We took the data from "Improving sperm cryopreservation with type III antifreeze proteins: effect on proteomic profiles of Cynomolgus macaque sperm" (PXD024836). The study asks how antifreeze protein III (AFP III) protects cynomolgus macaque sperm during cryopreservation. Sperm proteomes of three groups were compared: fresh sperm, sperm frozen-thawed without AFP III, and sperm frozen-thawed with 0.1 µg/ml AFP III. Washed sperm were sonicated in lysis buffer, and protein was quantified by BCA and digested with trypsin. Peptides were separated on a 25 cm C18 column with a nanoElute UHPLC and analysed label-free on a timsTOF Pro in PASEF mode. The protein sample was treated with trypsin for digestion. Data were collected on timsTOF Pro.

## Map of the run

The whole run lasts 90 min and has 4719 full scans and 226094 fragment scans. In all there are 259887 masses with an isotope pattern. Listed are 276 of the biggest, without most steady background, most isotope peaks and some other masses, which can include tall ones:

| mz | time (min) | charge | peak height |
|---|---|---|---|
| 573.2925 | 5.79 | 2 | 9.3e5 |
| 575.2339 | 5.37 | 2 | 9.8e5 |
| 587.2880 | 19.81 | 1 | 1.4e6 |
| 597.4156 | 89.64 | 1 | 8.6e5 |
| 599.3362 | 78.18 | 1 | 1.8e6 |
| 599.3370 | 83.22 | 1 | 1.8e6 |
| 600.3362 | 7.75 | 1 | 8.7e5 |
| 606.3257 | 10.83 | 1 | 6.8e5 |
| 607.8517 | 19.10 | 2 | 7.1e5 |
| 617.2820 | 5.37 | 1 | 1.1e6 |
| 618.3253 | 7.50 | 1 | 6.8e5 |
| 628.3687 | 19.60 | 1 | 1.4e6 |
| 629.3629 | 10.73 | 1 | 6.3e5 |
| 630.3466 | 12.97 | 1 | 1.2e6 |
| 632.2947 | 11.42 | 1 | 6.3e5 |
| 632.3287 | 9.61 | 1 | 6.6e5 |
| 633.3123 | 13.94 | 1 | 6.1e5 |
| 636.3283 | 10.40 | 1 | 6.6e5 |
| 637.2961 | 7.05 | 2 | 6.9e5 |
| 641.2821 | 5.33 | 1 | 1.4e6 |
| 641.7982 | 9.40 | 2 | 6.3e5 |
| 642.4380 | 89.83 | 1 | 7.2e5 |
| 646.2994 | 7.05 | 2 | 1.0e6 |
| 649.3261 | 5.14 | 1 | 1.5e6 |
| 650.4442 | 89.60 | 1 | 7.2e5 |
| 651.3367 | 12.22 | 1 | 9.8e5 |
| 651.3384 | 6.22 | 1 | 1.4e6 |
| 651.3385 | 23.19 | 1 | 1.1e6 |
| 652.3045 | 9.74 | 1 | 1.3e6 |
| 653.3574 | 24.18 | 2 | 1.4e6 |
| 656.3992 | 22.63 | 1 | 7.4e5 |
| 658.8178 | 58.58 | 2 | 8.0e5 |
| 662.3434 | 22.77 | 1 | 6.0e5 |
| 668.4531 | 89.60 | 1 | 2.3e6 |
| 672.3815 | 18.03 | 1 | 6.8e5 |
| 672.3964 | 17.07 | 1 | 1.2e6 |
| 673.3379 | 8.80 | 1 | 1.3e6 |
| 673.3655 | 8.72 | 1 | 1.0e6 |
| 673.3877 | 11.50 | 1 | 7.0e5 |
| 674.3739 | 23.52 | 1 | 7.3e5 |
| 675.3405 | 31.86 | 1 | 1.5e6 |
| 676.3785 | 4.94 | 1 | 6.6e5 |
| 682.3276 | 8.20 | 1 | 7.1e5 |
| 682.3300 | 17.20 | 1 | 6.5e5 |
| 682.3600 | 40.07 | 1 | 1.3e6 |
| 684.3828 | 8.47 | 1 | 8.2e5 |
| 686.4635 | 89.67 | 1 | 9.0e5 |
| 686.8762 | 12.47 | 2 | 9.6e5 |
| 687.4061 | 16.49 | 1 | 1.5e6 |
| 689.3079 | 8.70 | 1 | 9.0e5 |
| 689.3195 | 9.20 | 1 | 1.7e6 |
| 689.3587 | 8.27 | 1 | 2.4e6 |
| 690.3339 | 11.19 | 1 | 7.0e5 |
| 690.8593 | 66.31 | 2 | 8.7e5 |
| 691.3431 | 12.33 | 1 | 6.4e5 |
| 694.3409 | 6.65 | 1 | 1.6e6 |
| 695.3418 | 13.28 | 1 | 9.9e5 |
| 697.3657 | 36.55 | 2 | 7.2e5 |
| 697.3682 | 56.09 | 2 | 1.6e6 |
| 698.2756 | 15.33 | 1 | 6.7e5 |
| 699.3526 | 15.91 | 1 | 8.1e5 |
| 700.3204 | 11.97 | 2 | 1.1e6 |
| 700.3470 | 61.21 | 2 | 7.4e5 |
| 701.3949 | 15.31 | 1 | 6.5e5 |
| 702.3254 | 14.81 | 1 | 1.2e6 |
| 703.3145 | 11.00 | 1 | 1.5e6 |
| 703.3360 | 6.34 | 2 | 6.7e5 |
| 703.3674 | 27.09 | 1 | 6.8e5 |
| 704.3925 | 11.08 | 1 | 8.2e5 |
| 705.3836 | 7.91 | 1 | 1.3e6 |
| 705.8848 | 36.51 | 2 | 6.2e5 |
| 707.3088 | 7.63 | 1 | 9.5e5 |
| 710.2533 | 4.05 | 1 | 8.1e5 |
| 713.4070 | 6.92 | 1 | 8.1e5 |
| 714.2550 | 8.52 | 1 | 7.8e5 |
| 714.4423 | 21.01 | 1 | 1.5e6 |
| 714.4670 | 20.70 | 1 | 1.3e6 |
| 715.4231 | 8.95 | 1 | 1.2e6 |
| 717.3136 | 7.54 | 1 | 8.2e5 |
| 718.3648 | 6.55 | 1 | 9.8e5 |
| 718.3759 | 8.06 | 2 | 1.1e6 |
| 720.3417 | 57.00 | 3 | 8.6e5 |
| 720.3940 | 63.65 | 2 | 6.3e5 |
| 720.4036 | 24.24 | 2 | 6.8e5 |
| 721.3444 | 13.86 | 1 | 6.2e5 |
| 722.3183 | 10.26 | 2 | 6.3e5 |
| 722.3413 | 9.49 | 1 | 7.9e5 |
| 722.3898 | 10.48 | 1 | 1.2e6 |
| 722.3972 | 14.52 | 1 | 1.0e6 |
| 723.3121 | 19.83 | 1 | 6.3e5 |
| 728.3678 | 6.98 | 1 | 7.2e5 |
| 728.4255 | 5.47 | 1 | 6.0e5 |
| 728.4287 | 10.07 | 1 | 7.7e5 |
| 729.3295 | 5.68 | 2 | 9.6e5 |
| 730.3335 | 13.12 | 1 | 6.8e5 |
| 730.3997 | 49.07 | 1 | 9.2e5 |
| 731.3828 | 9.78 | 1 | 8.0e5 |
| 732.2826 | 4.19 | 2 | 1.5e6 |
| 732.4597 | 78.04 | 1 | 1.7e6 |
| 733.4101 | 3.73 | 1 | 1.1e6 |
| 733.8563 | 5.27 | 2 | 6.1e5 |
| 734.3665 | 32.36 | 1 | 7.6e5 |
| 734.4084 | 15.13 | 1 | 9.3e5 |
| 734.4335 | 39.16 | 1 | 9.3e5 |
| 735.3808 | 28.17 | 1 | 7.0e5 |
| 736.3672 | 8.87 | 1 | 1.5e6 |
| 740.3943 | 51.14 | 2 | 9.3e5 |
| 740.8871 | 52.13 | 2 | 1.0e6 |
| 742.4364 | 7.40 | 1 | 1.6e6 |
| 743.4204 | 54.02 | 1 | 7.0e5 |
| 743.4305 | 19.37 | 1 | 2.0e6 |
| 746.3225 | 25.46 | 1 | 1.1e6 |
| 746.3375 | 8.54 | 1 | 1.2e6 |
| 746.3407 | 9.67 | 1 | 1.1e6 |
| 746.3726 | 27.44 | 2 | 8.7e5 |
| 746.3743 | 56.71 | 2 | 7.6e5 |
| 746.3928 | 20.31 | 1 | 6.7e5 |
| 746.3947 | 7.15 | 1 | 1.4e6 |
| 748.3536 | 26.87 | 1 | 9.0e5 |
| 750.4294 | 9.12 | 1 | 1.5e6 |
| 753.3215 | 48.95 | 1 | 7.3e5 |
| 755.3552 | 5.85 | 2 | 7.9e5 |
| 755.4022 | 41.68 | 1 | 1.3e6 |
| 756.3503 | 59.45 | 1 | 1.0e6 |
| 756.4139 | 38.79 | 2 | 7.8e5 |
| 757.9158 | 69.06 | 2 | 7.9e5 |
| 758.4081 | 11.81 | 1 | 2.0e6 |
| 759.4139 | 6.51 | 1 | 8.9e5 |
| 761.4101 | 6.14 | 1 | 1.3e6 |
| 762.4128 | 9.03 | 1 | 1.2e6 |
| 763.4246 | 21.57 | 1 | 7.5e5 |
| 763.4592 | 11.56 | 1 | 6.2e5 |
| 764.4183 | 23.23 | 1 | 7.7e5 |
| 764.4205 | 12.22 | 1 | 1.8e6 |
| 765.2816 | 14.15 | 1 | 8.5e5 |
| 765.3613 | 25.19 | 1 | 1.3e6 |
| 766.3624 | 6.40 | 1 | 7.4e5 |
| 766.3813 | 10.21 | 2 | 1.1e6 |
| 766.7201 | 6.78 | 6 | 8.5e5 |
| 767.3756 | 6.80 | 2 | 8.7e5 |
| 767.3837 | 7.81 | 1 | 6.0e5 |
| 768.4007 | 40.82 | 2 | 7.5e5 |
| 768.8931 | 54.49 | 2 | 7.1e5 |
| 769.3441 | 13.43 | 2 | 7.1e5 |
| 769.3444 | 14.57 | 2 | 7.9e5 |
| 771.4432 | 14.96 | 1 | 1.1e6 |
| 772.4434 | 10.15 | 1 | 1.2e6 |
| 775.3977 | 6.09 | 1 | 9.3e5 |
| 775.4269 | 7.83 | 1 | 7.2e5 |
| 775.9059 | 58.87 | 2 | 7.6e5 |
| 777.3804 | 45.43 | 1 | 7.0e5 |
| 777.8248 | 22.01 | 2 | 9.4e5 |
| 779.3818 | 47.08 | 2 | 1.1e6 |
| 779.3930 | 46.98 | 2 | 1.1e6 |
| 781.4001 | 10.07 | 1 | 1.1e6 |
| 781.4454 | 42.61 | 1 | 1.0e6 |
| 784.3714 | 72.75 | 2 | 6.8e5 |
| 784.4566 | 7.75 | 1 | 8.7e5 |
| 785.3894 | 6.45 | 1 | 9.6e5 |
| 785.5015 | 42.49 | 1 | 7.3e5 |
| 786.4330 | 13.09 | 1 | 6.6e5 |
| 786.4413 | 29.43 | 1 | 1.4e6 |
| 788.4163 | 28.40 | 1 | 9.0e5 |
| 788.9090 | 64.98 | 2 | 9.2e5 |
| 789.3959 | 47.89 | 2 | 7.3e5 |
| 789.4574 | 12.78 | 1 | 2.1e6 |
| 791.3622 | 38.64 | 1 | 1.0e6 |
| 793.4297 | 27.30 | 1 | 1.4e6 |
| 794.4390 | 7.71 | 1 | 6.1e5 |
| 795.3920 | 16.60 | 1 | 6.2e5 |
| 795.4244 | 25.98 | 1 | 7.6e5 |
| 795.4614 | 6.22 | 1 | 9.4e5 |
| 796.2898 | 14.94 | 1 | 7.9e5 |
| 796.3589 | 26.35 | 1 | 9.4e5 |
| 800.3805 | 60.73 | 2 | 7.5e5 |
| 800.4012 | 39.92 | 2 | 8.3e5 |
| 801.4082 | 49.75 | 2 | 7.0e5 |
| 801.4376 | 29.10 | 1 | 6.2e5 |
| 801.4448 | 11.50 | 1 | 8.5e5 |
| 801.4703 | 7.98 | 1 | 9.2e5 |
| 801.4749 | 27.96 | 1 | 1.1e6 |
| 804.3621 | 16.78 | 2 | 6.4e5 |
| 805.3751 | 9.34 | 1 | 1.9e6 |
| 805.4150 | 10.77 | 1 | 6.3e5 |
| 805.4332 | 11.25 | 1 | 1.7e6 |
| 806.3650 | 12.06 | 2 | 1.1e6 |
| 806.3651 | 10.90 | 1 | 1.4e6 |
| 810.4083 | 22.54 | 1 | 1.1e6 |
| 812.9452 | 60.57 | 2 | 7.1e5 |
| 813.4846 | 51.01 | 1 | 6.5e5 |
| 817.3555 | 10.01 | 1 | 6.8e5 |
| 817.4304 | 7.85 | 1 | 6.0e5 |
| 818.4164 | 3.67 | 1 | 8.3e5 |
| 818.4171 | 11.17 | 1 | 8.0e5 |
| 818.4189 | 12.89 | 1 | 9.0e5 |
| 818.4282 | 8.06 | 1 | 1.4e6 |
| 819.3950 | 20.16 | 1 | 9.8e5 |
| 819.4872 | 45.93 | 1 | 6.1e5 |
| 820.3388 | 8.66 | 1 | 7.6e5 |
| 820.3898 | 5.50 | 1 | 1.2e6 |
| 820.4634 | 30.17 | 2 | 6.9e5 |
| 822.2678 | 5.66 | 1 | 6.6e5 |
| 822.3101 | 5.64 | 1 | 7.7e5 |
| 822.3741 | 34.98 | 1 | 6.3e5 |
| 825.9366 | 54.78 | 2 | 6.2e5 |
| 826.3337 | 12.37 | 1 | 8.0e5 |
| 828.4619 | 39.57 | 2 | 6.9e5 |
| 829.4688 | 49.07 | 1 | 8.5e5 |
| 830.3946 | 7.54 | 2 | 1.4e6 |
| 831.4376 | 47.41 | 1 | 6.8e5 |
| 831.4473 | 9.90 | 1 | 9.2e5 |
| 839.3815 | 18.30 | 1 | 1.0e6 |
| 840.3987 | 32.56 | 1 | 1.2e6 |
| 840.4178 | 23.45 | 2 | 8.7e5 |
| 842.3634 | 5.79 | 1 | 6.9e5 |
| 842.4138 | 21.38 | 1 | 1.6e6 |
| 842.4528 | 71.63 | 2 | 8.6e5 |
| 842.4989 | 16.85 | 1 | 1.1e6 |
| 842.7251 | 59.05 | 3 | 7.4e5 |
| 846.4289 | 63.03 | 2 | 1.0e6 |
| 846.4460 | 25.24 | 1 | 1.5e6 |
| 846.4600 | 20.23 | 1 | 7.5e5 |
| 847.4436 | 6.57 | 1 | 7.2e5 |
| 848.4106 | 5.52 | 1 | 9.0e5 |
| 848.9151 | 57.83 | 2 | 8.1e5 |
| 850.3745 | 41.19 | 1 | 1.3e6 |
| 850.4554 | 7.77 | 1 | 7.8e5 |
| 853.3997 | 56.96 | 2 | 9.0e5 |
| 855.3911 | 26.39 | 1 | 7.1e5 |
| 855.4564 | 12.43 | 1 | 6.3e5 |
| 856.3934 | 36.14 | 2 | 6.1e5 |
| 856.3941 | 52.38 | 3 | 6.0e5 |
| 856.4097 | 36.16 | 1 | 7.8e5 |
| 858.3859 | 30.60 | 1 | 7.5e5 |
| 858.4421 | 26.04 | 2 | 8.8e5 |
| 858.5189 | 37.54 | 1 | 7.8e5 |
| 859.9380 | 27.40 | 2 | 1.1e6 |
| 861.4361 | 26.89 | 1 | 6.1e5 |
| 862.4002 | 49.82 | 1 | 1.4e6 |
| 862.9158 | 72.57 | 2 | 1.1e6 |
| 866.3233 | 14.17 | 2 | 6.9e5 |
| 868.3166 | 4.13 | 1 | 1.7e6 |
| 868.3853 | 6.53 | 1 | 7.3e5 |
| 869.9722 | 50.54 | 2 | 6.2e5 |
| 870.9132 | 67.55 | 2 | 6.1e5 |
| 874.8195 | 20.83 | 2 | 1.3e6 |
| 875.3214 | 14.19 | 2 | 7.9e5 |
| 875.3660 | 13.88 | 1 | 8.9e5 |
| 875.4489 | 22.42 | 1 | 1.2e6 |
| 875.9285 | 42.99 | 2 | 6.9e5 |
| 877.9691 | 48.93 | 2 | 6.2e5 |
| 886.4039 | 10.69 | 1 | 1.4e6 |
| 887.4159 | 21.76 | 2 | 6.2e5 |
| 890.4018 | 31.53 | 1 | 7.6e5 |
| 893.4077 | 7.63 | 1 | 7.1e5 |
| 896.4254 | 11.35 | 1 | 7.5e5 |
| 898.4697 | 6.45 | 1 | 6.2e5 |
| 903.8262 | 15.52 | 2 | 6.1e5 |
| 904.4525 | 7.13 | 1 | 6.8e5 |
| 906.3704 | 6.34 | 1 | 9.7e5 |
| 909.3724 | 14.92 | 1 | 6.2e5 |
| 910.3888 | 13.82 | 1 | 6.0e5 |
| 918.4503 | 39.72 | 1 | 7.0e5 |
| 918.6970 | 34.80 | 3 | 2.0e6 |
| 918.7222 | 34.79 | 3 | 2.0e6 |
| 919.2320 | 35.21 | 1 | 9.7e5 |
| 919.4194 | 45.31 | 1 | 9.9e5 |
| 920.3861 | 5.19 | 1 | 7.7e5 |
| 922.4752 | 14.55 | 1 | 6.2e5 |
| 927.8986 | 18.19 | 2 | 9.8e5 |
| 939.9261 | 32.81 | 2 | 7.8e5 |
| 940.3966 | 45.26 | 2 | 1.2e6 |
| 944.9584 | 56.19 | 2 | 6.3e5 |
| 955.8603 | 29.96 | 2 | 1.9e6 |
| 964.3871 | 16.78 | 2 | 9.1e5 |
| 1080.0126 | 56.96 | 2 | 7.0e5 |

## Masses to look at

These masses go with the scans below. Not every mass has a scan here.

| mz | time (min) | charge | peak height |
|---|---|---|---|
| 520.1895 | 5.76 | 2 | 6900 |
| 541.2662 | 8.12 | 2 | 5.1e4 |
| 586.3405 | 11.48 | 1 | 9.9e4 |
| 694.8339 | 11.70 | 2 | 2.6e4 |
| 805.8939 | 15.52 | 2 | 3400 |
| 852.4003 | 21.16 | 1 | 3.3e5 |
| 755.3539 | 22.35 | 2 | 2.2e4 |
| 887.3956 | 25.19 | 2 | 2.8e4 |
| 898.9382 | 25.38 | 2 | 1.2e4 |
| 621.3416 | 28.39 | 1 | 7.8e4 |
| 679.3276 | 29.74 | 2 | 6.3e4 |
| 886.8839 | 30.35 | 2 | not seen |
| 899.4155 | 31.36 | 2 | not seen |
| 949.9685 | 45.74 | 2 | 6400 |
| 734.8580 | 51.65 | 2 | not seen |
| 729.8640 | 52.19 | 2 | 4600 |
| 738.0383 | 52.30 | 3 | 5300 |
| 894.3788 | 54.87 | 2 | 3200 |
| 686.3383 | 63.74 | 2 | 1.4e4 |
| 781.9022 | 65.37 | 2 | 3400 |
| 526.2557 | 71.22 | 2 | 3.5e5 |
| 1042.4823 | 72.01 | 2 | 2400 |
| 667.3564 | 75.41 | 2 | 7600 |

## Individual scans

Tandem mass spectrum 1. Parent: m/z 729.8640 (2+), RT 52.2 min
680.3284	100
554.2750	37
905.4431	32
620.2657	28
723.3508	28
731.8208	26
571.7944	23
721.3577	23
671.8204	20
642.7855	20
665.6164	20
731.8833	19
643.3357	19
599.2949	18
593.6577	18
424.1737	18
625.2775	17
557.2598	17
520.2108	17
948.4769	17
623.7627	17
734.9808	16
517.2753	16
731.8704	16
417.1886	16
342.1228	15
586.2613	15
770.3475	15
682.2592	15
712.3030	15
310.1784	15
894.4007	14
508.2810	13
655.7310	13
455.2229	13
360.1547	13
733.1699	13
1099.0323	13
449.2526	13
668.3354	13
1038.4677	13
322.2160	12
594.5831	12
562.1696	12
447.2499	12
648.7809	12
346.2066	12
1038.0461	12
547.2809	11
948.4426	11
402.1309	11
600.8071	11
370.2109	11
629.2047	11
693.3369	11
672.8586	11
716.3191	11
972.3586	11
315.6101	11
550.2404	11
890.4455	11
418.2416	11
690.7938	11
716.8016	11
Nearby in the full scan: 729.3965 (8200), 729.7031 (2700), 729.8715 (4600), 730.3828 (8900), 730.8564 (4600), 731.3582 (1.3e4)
Fragment ions:
* 342.12 = internal PED
* 346.21 = y3
* 447.25 = y4
* 554.28 = b5
* 671.82 = y12-NH3++
* 680.33 = y12++
* 770.35 = b7
* 905.44 = y8
Candidate: VPEDISELETAQK
Assignment confidence: 90%

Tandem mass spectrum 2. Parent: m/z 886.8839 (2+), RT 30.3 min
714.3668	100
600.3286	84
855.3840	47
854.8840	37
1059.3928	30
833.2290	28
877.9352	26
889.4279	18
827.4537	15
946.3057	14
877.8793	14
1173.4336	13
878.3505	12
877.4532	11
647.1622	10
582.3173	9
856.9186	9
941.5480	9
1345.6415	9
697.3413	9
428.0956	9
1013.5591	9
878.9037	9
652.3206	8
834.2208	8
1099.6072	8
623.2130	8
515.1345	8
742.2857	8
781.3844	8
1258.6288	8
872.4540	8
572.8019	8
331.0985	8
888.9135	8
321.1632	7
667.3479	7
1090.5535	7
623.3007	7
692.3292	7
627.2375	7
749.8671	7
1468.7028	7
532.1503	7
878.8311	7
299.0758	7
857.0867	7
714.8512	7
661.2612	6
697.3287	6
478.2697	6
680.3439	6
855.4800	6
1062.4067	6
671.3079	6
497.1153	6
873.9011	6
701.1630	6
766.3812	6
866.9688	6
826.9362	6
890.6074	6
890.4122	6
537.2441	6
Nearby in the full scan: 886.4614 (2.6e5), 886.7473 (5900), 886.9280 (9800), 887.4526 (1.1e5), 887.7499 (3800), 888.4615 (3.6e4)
Fragment ions:
* 428.10 = b3
* 497.12 = b4-H2O
* 515.13 = b4
* 582.32 = y5-H2O
* 600.33 = y5
* 627.24 = b11-NH3++
* 697.34 = y6-NH3
* 714.37 = y6
* 827.45 = y7
* 833.23 = b7
* 854.88 = precursor-CH4SO++
* 855.38 = precursor-CH4SO++ 13C
* 877.88 = precursor-H2O++
* 946.31 = b8
* 1059.39 = b9
* 1173.43 = b10
* 1258.63 = y11
Candidate: C[Pyro-carbamidomethyl]HM[Oxidation]SC[Carbamidomethyl]SALLNPNLEK
Assignment confidence: 40%
Other contenders: something unlisted, 60%

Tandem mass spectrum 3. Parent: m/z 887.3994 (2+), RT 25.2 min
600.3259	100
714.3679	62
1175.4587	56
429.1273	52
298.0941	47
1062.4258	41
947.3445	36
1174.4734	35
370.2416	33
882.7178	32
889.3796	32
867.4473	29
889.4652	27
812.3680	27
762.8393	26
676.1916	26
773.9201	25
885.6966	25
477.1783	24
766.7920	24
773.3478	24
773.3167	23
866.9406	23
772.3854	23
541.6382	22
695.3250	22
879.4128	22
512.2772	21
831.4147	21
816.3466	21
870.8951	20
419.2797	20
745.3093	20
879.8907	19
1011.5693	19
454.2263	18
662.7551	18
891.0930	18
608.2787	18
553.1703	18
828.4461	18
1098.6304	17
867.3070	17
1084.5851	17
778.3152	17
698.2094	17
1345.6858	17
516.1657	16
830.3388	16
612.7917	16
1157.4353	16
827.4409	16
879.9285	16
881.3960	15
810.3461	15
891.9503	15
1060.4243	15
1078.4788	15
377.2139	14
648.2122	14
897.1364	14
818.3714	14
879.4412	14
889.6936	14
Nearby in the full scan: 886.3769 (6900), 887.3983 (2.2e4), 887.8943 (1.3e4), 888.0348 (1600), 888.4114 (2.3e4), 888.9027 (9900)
Fragment ions:
* 298.09 = b2
* 429.13 = b3
* 454.23 = internal PNLE
* 516.17 = b4
* 600.33 = y5
* 676.19 = b5
* 714.37 = y6
* 827.44 = y7
* 947.34 = b8
* 1011.57 = y9
* 1060.42 = b9
* 1157.44 = b10-NH3
* 1174.47 = b10
* 1345.69 = y12
Candidate: C[Carbamidomethyl]HMSC[Carbamidomethyl]SALLNPNLEK
Assignment confidence: 99%

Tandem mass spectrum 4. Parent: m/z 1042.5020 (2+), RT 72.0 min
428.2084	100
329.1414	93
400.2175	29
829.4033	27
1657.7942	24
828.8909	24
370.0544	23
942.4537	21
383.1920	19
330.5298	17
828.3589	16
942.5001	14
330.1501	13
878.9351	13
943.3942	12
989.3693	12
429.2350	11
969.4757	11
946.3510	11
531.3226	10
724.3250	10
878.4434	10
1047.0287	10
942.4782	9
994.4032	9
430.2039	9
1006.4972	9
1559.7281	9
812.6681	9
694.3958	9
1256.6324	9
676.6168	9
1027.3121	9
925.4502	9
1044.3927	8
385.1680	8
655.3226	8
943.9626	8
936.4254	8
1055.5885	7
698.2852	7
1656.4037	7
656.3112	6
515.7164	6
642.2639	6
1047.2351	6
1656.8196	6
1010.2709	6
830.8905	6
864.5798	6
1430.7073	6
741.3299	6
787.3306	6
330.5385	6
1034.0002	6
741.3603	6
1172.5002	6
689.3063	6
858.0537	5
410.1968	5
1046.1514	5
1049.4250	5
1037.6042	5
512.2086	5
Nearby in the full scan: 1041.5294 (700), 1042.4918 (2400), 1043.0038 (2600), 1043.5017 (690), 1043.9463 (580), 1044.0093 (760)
Fragment ions:
* 329.14 = b3
* 400.22 = y3-NH3
* 410.20 = b4-H2O
* 428.21 = b4
* 724.33 = b7-NH3
* 741.33 = b7
* 828.36 = b8
* 828.89 = y14++
* 878.44 = y15++
* 942.48 = y16++
* 943.39 = b9
* 1034.00 = precursor-NH3++
* 1256.63 = y10
* 1430.71 = y12
* 1559.73 = y13
* 1656.82 = y14
Candidate: AEQVPESSDSLFTYLIER
Assignment confidence: 90%

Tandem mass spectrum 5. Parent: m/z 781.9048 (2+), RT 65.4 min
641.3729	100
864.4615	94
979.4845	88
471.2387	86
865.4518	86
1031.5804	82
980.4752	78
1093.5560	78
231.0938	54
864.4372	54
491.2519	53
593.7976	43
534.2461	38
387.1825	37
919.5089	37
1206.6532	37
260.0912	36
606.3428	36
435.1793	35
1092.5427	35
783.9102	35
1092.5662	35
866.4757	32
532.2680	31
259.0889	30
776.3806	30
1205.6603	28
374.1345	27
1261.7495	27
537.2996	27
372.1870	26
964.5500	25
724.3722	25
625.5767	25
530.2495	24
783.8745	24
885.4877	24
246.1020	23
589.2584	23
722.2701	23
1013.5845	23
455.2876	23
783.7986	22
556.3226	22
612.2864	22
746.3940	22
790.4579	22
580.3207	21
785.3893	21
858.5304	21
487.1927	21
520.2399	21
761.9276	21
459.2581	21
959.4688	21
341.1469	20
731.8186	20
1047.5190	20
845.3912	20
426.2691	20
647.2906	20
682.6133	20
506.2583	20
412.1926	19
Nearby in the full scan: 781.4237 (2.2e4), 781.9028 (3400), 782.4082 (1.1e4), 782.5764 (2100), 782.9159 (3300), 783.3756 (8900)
Fragment ions:
* 231.09 = a2
* 259.09 = b2
* 455.29 = internal EVLL
* 471.24 = b4
* 491.25 = y4
* 864.46 = y7
* 959.47 = b8
* 979.48 = y8
* 1092.57 = y9
* 1205.66 = y10
* 1206.65 = y10 13C
Candidate: EEVLLDPYIASWK
Assignment confidence: 99%

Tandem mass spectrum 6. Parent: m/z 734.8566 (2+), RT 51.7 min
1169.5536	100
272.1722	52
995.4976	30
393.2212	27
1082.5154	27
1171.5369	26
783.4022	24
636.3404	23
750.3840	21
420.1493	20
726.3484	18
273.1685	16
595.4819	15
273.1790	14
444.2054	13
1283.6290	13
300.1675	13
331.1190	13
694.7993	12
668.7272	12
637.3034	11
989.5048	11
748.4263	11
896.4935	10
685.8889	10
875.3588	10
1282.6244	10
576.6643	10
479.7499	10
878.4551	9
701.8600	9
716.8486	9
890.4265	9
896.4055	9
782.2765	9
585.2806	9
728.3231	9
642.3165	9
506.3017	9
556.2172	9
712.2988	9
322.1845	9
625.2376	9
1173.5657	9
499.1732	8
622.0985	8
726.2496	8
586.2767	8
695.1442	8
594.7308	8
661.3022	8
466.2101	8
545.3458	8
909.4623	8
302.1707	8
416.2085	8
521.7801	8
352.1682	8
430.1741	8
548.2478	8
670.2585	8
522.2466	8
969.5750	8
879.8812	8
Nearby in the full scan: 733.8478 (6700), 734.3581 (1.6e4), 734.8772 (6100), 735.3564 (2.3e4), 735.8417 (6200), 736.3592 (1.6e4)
Fragment ions:
* 272.17 = a2
* 300.17 = b2
* 322.18 = y2
* 393.22 = y3
* 506.30 = y4
* 585.28 = y10++
* 726.35 = precursor-NH3++
* 748.43 = y6
* 995.50 = y8
* 1082.52 = y9
* 1169.55 = y10
* 1282.62 = y11
* 1283.63 = y11 13C
Candidate: WISSSC[Carbamidomethyl]EIIAFR
Assignment confidence: 99%

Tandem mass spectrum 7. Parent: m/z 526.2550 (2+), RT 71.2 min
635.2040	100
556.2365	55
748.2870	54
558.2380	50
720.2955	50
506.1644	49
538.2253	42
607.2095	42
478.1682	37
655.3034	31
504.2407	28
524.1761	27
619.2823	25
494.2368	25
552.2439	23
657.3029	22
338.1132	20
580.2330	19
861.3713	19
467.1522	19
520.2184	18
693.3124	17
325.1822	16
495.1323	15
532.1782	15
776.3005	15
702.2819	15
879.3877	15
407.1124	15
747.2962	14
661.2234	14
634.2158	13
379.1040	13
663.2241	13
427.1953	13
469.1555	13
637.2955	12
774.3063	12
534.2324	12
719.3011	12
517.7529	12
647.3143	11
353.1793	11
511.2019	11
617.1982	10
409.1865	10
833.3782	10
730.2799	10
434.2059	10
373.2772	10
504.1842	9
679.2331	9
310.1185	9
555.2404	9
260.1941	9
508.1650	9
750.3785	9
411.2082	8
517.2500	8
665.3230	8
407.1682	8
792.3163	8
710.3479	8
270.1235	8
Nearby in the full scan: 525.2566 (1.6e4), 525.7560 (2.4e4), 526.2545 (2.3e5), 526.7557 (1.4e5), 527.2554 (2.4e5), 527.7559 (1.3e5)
Fragment ions: none made
Candidate: unidentified

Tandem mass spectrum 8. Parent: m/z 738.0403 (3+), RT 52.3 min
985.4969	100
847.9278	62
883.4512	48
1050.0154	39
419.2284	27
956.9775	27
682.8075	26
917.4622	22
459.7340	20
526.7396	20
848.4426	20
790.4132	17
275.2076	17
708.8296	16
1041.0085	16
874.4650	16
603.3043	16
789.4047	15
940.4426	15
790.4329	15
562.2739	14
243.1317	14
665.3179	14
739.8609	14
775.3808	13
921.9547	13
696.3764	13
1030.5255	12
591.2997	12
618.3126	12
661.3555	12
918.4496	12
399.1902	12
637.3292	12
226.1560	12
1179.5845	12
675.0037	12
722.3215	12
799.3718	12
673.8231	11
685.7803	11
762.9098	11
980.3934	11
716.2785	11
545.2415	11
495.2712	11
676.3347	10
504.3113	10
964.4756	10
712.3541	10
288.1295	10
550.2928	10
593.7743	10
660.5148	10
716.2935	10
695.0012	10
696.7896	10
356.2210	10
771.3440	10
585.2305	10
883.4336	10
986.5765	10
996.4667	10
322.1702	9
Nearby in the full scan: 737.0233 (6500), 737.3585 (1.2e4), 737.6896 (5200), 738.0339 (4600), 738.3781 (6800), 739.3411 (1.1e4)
Fragment ions:
* 243.13 = b2
* 275.21 = y2
* 526.74 = b10-NH3++
* 562.27 = y5
* 712.35 = b14++
* 789.40 = y7
* 790.41 = y15++
* 847.93 = y16++
* 883.43 = b17++
* 883.45 = y17++
* 917.46 = y9
* 940.44 = b9
* 956.98 = y18++
* 985.50 = y19++
* 1041.01 = y20-H2O++
* 1050.02 = y20++
Candidate: LEGFAN[Deamidated]GHLEILGAINDGDKK
Assignment confidence: 95%

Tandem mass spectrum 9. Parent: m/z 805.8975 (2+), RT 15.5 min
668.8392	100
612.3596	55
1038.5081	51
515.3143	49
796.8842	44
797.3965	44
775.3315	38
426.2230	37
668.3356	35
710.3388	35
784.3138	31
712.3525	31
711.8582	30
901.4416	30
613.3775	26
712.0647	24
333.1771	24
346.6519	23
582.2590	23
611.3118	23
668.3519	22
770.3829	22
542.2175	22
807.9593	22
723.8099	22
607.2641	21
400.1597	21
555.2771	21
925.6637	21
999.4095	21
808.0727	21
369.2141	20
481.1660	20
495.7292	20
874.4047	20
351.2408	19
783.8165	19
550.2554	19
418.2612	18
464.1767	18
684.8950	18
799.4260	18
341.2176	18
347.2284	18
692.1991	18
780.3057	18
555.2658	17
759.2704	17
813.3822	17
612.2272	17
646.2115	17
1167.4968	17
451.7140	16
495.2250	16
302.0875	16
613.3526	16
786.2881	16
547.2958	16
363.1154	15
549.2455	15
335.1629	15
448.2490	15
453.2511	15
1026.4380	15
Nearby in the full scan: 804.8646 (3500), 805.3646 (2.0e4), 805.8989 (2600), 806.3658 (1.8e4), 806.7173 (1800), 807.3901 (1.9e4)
Fragment ions:
* 347.23 = y3
* 418.26 = y4
* 515.31 = y5
* 550.26 = internal PSLHD
* 555.28 = b6-H2O
* 611.31 = y12-NH3++
* 612.36 = y6
* 668.34 = y13++
* 710.34 = b7
* 711.86 = y14++
* 796.88 = precursor-H2O++
* 901.44 = y9
* 1038.51 = y10
Candidate: STSPSLHDSSPPALSK
Assignment confidence: 99%

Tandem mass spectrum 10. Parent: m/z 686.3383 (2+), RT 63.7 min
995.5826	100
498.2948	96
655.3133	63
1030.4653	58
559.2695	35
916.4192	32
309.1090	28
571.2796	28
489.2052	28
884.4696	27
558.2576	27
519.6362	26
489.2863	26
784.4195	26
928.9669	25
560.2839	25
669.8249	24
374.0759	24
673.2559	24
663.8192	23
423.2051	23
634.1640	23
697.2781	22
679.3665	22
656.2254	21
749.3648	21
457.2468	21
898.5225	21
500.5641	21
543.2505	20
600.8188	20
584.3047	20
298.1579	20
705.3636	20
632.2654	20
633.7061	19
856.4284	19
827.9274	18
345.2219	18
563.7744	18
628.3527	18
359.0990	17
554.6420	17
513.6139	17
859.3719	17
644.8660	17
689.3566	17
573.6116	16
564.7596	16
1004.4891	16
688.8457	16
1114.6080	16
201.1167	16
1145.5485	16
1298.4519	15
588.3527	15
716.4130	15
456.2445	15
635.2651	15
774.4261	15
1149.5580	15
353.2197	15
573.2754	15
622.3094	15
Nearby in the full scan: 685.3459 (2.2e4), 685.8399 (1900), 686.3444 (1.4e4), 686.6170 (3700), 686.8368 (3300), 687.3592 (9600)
Fragment ions:
* 456.24 = b4
* 563.77 = y10-NH3++
* 655.31 = y6
* 916.42 = y8
* 1030.47 = y9
Candidate: DILNNFPHSIAM
Assignment confidence: 35%
Other contenders: something unlisted, 65%

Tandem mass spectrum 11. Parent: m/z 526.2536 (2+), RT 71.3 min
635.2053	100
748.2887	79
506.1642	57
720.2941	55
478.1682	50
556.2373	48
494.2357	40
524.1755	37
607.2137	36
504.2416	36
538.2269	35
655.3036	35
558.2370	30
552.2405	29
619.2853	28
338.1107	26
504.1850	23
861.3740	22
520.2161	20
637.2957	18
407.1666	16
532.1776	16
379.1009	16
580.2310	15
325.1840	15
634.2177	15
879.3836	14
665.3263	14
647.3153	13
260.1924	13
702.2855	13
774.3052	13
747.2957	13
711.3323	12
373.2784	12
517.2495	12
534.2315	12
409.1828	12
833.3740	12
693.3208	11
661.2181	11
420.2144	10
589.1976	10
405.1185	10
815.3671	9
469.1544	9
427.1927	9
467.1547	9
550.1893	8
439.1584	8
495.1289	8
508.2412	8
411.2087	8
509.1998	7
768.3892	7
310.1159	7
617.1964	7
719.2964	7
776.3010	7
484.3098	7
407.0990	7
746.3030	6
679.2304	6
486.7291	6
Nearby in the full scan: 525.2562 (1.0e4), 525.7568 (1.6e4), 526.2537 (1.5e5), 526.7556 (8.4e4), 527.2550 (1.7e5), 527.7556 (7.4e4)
Fragment ions:
* 260.19 = y2
* 373.28 = y3
* 439.16 = b3
* 484.31 = y4-H2O
* 517.25 = precursor-H2O++
* 532.18 = b4-H2O
* 550.19 = b4
* 661.22 = b5-H2O
* 679.23 = b5
* 774.31 = b6-H2O
Candidate: QYM[Oxidation]E[Dehydrated]EIIK
Assignment confidence: 30%
Other contenders: QYM[Oxidation]EE[Dehydrated]IIK, 10%; something unlisted, 60%

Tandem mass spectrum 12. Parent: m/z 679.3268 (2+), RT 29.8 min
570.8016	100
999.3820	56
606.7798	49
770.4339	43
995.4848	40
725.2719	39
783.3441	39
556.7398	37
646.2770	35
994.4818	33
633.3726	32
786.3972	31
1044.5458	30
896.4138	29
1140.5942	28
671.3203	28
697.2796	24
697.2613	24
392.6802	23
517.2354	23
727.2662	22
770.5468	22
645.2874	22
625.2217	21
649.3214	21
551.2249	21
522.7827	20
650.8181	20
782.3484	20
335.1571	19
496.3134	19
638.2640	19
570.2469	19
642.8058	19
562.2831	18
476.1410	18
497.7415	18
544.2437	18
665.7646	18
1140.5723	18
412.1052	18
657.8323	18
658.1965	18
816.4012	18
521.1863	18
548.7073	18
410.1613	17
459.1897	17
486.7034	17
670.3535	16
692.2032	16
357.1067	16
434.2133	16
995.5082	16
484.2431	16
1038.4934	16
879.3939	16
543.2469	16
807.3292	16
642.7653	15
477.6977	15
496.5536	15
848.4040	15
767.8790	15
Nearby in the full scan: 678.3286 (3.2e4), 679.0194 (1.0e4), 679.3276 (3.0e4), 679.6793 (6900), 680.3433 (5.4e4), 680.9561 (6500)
Fragment ions:
* 496.31 = y4
* 556.74 = b9++
* 562.28 = y9-NH3++
* 570.80 = y9++
* 633.37 = y5
* 650.82 = y10++
* 697.28 = a6
* 725.27 = b6
* 770.43 = y6
* 999.38 = b8
* 1140.59 = y9
Candidate: GC[Carbamidomethyl]PC[Carbamidomethyl]LHHHIVK
Assignment confidence: 99%

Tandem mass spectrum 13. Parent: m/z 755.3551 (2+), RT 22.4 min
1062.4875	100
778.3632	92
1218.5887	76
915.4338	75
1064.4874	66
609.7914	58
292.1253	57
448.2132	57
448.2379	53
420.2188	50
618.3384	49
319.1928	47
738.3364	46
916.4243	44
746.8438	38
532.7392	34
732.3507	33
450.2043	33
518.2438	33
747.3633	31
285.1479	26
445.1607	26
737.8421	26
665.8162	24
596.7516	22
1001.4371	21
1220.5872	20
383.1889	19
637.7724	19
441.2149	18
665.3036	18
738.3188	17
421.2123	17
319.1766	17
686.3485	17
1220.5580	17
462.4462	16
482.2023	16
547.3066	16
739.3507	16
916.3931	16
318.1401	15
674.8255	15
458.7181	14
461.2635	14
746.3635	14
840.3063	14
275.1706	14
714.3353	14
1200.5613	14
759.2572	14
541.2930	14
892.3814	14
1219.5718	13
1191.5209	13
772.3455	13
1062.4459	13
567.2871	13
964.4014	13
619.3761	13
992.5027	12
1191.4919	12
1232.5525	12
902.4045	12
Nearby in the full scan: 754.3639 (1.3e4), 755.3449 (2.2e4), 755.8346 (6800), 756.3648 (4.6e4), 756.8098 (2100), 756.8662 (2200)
Fragment ions:
* 292.13 = b2
* 319.19 = y3
* 420.22 = a4
* 445.16 = internal FHC[Carbamidomethyl]
* 448.21 = b4
* 448.24 = y4
* 482.20 = b8++
* 547.31 = y5
* 609.79 = y11++
* 618.34 = y6
* 637.77 = b11-H2O++
* 665.30 = y12-NH3++
* 714.34 = b6-H2O
* 732.35 = b6
* 746.36 = precursor-H2O++
* 746.84 = precursor-NH3++
* 778.36 = y7
* 892.38 = b7
* 915.43 = y8
* 1062.49 = b9
* 1191.52 = b10
* 1200.56 = y11-H2O
* 1218.59 = y11
Candidate: YQGVFHC[Carbamidomethyl]AVETAK
Assignment confidence: 99%

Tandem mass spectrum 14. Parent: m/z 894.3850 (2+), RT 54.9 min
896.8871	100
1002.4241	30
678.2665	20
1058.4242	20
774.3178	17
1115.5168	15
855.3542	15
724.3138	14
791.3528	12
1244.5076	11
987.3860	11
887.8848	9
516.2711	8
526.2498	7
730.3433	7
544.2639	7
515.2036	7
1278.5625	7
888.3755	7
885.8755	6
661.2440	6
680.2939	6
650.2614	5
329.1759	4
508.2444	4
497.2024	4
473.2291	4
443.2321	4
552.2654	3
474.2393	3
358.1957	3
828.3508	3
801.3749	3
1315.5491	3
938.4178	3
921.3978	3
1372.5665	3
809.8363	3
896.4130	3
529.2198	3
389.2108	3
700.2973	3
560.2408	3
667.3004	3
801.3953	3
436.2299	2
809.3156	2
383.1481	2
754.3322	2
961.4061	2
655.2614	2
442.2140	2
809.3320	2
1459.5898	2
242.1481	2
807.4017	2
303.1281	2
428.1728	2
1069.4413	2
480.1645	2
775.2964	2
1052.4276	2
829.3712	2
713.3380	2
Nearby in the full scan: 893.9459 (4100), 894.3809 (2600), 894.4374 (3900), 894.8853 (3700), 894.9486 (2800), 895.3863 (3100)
Fragment ions:
* 242.15 = b3
* 303.13 = internal ASSG
* 329.18 = b4
* 436.23 = y3
* 473.23 = b6
* 516.27 = a7
* 526.25 = b7-H2O
* 544.26 = b7
* 678.27 = y11-NH3++
* 680.29 = y5
* 730.34 = b8
* 801.40 = b9
* 809.33 = y14++
* 809.84 = y14++ 13C
* 885.88 = precursor-NH3++
* 961.41 = b10
* 987.39 = y7
* 1058.42 = y8
* 1244.51 = y9
* 1315.55 = y10
* 1372.57 = y11
* 1459.59 = y12
Candidate: GLASSGAWAC[Carbamidomethyl]FDEFNR
Assignment confidence: 99%

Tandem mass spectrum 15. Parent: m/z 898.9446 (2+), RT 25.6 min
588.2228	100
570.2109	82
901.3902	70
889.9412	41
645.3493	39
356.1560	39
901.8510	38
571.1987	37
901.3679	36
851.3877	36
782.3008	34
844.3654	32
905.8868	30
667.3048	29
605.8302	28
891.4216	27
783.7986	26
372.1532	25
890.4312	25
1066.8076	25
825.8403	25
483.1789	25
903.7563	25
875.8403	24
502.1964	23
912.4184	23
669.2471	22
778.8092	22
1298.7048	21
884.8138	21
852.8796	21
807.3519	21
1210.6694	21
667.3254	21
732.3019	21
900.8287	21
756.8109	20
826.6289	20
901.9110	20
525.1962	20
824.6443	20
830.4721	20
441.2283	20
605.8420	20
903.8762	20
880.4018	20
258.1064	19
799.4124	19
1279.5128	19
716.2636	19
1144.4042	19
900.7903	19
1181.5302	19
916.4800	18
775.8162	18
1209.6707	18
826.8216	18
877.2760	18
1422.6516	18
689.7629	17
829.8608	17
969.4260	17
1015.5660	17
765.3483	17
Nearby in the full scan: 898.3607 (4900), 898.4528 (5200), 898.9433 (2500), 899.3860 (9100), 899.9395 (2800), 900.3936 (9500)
Fragment ions: none made
Candidate: no peptide assigned

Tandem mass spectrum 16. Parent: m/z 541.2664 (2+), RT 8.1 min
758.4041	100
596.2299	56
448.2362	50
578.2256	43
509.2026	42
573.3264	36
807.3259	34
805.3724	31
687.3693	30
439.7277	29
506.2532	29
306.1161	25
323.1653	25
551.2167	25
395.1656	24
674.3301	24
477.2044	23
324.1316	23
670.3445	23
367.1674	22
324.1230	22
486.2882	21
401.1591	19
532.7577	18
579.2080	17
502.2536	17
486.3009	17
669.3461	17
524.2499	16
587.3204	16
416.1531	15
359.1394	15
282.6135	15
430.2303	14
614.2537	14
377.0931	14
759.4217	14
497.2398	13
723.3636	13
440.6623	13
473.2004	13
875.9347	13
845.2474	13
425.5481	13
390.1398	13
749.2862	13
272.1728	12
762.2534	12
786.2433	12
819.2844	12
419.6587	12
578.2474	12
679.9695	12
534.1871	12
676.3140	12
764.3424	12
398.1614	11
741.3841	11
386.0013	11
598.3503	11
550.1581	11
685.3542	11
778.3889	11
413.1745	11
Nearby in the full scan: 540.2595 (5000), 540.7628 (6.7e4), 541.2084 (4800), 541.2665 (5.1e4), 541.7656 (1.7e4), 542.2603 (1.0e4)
Fragment ions:
* 306.12 = b3-H2O
* 324.12 = internal DHA
* 324.13 = b3
* 367.17 = a4
* 395.17 = b4
* 413.17 = internal NSPN
* 439.73 = y8-NH3++
* 448.24 = y8++
* 486.30 = y4
* 497.24 = y9-NH3++
* 509.20 = b5
* 532.76 = precursor-NH3++
* 573.33 = y5
* 578.23 = b6-H2O
* 579.21 = b6-NH3
* 596.23 = b6
* 670.34 = y6-NH3
* 687.37 = y6
* 741.38 = y7-NH3
* 758.40 = y7
* 807.33 = b8
Candidate: ADHANSPNKK
Assignment confidence: 99%

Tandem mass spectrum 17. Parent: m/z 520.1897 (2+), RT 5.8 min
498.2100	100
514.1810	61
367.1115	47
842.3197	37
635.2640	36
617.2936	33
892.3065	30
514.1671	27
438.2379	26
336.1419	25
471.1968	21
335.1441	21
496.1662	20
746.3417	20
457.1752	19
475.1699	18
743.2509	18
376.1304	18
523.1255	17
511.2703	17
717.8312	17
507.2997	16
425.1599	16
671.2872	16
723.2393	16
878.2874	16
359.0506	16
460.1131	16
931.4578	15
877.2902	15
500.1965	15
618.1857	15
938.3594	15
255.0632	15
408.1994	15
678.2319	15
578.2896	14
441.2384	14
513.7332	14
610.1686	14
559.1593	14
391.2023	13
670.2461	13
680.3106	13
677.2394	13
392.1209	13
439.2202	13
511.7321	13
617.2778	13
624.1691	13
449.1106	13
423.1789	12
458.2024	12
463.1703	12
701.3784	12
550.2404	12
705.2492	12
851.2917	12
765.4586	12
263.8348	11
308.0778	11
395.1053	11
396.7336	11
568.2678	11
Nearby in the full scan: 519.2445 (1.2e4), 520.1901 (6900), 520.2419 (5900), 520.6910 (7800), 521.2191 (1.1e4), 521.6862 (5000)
Fragment ions:
* 335.14 = y2
* 498.21 = y3
* 635.26 = y4
* 677.24 = a5
* 705.25 = b5
* 892.31 = y6
Candidate: FD[Dehydrated]C[Carbamidomethyl]HYC[Carbamidomethyl]R
Assignment confidence: 90%

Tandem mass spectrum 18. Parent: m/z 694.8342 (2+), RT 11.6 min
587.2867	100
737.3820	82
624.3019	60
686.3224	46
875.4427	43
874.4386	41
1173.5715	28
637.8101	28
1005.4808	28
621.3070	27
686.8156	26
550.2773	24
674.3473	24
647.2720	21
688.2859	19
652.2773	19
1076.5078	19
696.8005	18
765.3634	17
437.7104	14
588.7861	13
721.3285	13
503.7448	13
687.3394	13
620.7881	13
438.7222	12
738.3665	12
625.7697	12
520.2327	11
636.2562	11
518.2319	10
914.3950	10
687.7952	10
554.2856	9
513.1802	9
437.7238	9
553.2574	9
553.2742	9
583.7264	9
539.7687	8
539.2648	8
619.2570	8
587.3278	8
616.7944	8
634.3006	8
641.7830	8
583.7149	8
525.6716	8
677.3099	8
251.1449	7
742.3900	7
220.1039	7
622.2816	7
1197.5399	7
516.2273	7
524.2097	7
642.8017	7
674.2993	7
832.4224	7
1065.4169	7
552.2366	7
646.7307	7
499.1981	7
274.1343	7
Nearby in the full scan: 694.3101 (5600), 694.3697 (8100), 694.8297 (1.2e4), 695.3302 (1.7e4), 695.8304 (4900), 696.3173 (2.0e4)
Fragment ions:
* 553.27 = y5
* 624.30 = y6
* 652.28 = b6
* 686.32 = precursor-NH3++
* 737.38 = y7
* 765.36 = b7
Candidate: HWVGGDIASSGFR
Assignment confidence: 90%

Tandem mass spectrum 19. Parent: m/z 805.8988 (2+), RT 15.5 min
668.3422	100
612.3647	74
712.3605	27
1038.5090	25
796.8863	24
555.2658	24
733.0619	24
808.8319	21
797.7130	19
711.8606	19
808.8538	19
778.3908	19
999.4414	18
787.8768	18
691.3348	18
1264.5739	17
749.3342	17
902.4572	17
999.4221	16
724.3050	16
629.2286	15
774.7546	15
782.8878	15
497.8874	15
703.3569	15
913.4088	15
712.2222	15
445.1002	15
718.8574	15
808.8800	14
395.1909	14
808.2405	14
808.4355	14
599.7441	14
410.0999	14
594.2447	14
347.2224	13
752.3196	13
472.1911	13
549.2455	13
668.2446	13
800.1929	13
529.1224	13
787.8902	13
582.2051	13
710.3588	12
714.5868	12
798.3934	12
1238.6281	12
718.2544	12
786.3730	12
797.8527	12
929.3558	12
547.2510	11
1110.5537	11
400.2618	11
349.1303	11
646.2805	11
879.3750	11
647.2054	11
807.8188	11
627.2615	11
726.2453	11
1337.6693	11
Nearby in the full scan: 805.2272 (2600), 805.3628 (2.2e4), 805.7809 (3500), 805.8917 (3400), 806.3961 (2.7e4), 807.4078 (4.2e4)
Same precursor as scan 9 and at about the same time. Shared peaks include that scan's y3, y6, y10, y13++ and y14++.
Fragment ions:
* 347.22 = y3
* 400.26 = y4-H2O
* 555.27 = b6-H2O
* 612.36 = y6
* 668.34 = y13++
* 703.36 = y14-NH3++
* 711.86 = y14++
* 712.36 = y14++ 13C
* 796.89 = precursor-H2O++
* 999.44 = b10
* 1038.51 = y10
* 1238.63 = y12
* 1264.57 = b13
Candidate: STSPSLHDSSPPALSK
Assignment confidence: 85%
Other contenders: something unlisted, 15%

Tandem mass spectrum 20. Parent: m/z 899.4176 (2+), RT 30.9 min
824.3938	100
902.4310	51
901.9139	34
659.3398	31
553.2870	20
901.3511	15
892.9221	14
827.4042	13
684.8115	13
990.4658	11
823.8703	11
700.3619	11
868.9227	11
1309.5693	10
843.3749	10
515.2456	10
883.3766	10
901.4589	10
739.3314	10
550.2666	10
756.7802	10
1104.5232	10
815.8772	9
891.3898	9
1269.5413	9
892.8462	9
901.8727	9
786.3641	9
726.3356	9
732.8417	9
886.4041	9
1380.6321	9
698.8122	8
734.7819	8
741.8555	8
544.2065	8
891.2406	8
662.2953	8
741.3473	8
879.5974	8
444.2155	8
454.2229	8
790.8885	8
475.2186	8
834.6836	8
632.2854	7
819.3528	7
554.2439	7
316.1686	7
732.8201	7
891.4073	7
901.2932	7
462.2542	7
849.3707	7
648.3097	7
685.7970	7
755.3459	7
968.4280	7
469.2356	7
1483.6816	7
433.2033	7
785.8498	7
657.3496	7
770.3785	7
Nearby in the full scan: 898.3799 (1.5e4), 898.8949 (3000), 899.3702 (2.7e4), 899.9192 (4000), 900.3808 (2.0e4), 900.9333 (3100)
Fragment ions:
* 316.17 = y2-NH3
* 444.22 = y3-NH3
* 657.35 = b6
* 755.35 = y5
Candidate: VNSLDKEEQYMQWK
Assignment confidence: 60%
Other contenders: something unlisted, 40%

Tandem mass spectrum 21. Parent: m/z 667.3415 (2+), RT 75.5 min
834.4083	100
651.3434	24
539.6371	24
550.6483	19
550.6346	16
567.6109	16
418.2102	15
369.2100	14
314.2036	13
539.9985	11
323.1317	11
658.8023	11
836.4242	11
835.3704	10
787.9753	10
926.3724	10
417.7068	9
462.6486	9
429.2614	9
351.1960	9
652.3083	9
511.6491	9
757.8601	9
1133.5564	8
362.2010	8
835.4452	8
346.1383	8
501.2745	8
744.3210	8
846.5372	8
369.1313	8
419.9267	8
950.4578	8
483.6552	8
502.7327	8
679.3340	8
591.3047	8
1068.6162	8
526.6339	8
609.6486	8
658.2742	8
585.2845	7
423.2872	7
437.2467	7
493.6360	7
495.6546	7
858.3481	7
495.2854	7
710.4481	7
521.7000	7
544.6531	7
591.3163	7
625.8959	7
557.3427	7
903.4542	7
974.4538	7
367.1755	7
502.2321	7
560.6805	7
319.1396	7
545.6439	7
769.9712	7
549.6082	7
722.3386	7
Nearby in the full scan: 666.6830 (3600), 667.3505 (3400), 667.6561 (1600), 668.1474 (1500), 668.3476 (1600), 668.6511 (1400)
Fragment ions:
* 314.20 = b3
* 319.14 = y2
* 362.20 = internal LTF
* 369.21 = internal PGLT
* 417.71 = y7++
* 679.33 = internal PGLTFY
* 834.41 = y7
* 1133.56 = y9
Candidate: SLLWPGLTFYH
Assignment confidence: 45%
Other contenders: something unlisted, 55%

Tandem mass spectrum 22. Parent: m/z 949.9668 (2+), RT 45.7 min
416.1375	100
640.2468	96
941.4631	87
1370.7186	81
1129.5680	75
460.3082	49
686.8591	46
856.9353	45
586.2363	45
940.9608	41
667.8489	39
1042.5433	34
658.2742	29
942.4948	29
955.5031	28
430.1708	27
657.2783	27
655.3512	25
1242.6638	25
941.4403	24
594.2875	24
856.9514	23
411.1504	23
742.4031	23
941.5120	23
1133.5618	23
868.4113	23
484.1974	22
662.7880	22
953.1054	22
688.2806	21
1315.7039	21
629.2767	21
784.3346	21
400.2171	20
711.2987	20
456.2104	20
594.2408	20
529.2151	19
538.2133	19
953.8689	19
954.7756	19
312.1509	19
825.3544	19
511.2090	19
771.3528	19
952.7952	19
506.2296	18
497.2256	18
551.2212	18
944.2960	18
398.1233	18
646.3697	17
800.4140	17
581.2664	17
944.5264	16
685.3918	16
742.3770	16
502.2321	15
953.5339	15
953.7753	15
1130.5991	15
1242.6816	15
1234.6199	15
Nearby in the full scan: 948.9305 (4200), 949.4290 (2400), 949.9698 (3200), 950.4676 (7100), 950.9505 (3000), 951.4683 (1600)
Fragment ions:
* 398.12 = b4-H2O
* 416.14 = b4
* 460.31 = y4
* 511.21 = b5-H2O
* 529.22 = b5
* 586.24 = b6
* 640.25 = b7-NH3
* 646.37 = y6
* 657.28 = b7
* 742.40 = y15++
* 856.95 = y17++
* 868.41 = b18-NH3++
* 940.96 = precursor-H2O++
* 941.46 = precursor-NH3++
* 941.51 = y9
* 1042.54 = y10
* 1129.57 = y11
* 1242.66 = y12
* 1370.72 = y14
Candidate: ADNDIGAISTTGHGESILK
Assignment confidence: 99%

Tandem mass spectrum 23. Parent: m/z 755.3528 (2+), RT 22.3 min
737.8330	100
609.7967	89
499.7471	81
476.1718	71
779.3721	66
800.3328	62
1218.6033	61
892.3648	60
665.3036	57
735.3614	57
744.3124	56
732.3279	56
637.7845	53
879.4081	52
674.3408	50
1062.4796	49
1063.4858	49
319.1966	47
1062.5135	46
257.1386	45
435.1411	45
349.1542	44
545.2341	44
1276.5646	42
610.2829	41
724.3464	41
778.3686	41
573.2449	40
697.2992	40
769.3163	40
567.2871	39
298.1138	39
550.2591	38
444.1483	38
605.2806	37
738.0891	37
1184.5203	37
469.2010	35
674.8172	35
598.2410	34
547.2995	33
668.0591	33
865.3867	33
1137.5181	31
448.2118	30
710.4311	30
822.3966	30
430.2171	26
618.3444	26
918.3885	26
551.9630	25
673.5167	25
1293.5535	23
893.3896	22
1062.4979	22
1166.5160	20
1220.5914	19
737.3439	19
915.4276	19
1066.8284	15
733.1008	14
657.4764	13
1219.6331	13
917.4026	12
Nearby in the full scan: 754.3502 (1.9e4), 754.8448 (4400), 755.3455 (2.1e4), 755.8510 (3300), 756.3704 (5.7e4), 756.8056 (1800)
Same precursor as scan 13 and at about the same time. The peaks in common include that scan's b9, y3, y5, y6, y7, y8, y11 and y11++.
Fragment ions:
* 319.20 = y3
* 349.15 = b3
* 448.21 = b4
* 547.30 = y5
* 609.80 = y11++
* 618.34 = y6
* 637.78 = b11-H2O++
* 665.30 = y12-NH3++
* 732.33 = b6
* 778.37 = y7
* 892.36 = b7
* 915.43 = y8
* 1062.48 = b9
* 1062.50 = y9
* 1063.49 = b9 13C
* 1218.60 = y11
Candidate: YQGVFHC[Carbamidomethyl]AVETAK
Assignment confidence: 99%

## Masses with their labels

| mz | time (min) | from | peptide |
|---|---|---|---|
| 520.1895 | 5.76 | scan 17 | FD[Dehydrated]C[Carbamidomethyl]HYC[Carbamidomethyl]R |
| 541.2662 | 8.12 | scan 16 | ADHANSPNKK |
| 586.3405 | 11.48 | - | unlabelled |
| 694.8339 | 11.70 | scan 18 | HWVGGDIASSGFR |
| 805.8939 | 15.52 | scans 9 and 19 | STSPSLHDSSPPALSK |
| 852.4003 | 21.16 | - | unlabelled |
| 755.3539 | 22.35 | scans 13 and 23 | YQGVFHC[Carbamidomethyl]AVETAK |
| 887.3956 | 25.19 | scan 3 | C[Carbamidomethyl]HMSC[Carbamidomethyl]SALLNPNLEK |
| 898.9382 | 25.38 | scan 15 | unlabelled |
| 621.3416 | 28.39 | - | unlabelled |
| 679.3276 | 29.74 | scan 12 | GC[Carbamidomethyl]PC[Carbamidomethyl]LHHHIVK |
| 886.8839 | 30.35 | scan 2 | C[Pyro-carbamidomethyl]HM[Oxidation]SC[Carbamidomethyl]SALLNPNLEK (only a guess) |
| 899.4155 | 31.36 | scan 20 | VNSLDKEEQYMQWK (uncertain) |
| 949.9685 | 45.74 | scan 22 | ADNDIGAISTTGHGESILK |
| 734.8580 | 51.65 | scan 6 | WISSSC[Carbamidomethyl]EIIAFR |
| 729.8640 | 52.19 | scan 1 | VPEDISELETAQK |
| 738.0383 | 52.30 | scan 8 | LEGFAN[Deamidated]GHLEILGAINDGDKK |
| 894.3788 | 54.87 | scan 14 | GLASSGAWAC[Carbamidomethyl]FDEFNR |
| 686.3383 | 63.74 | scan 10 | DILNNFPHSIAM (only a guess) |
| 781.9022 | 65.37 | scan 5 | EEVLLDPYIASWK |
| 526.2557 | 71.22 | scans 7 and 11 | QYM[Oxidation]E[Dehydrated]EIIK (only a guess) |
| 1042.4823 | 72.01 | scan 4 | AEQVPESSDSLFTYLIER |
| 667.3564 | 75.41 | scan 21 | SLLWPGLTFYH (only a guess) |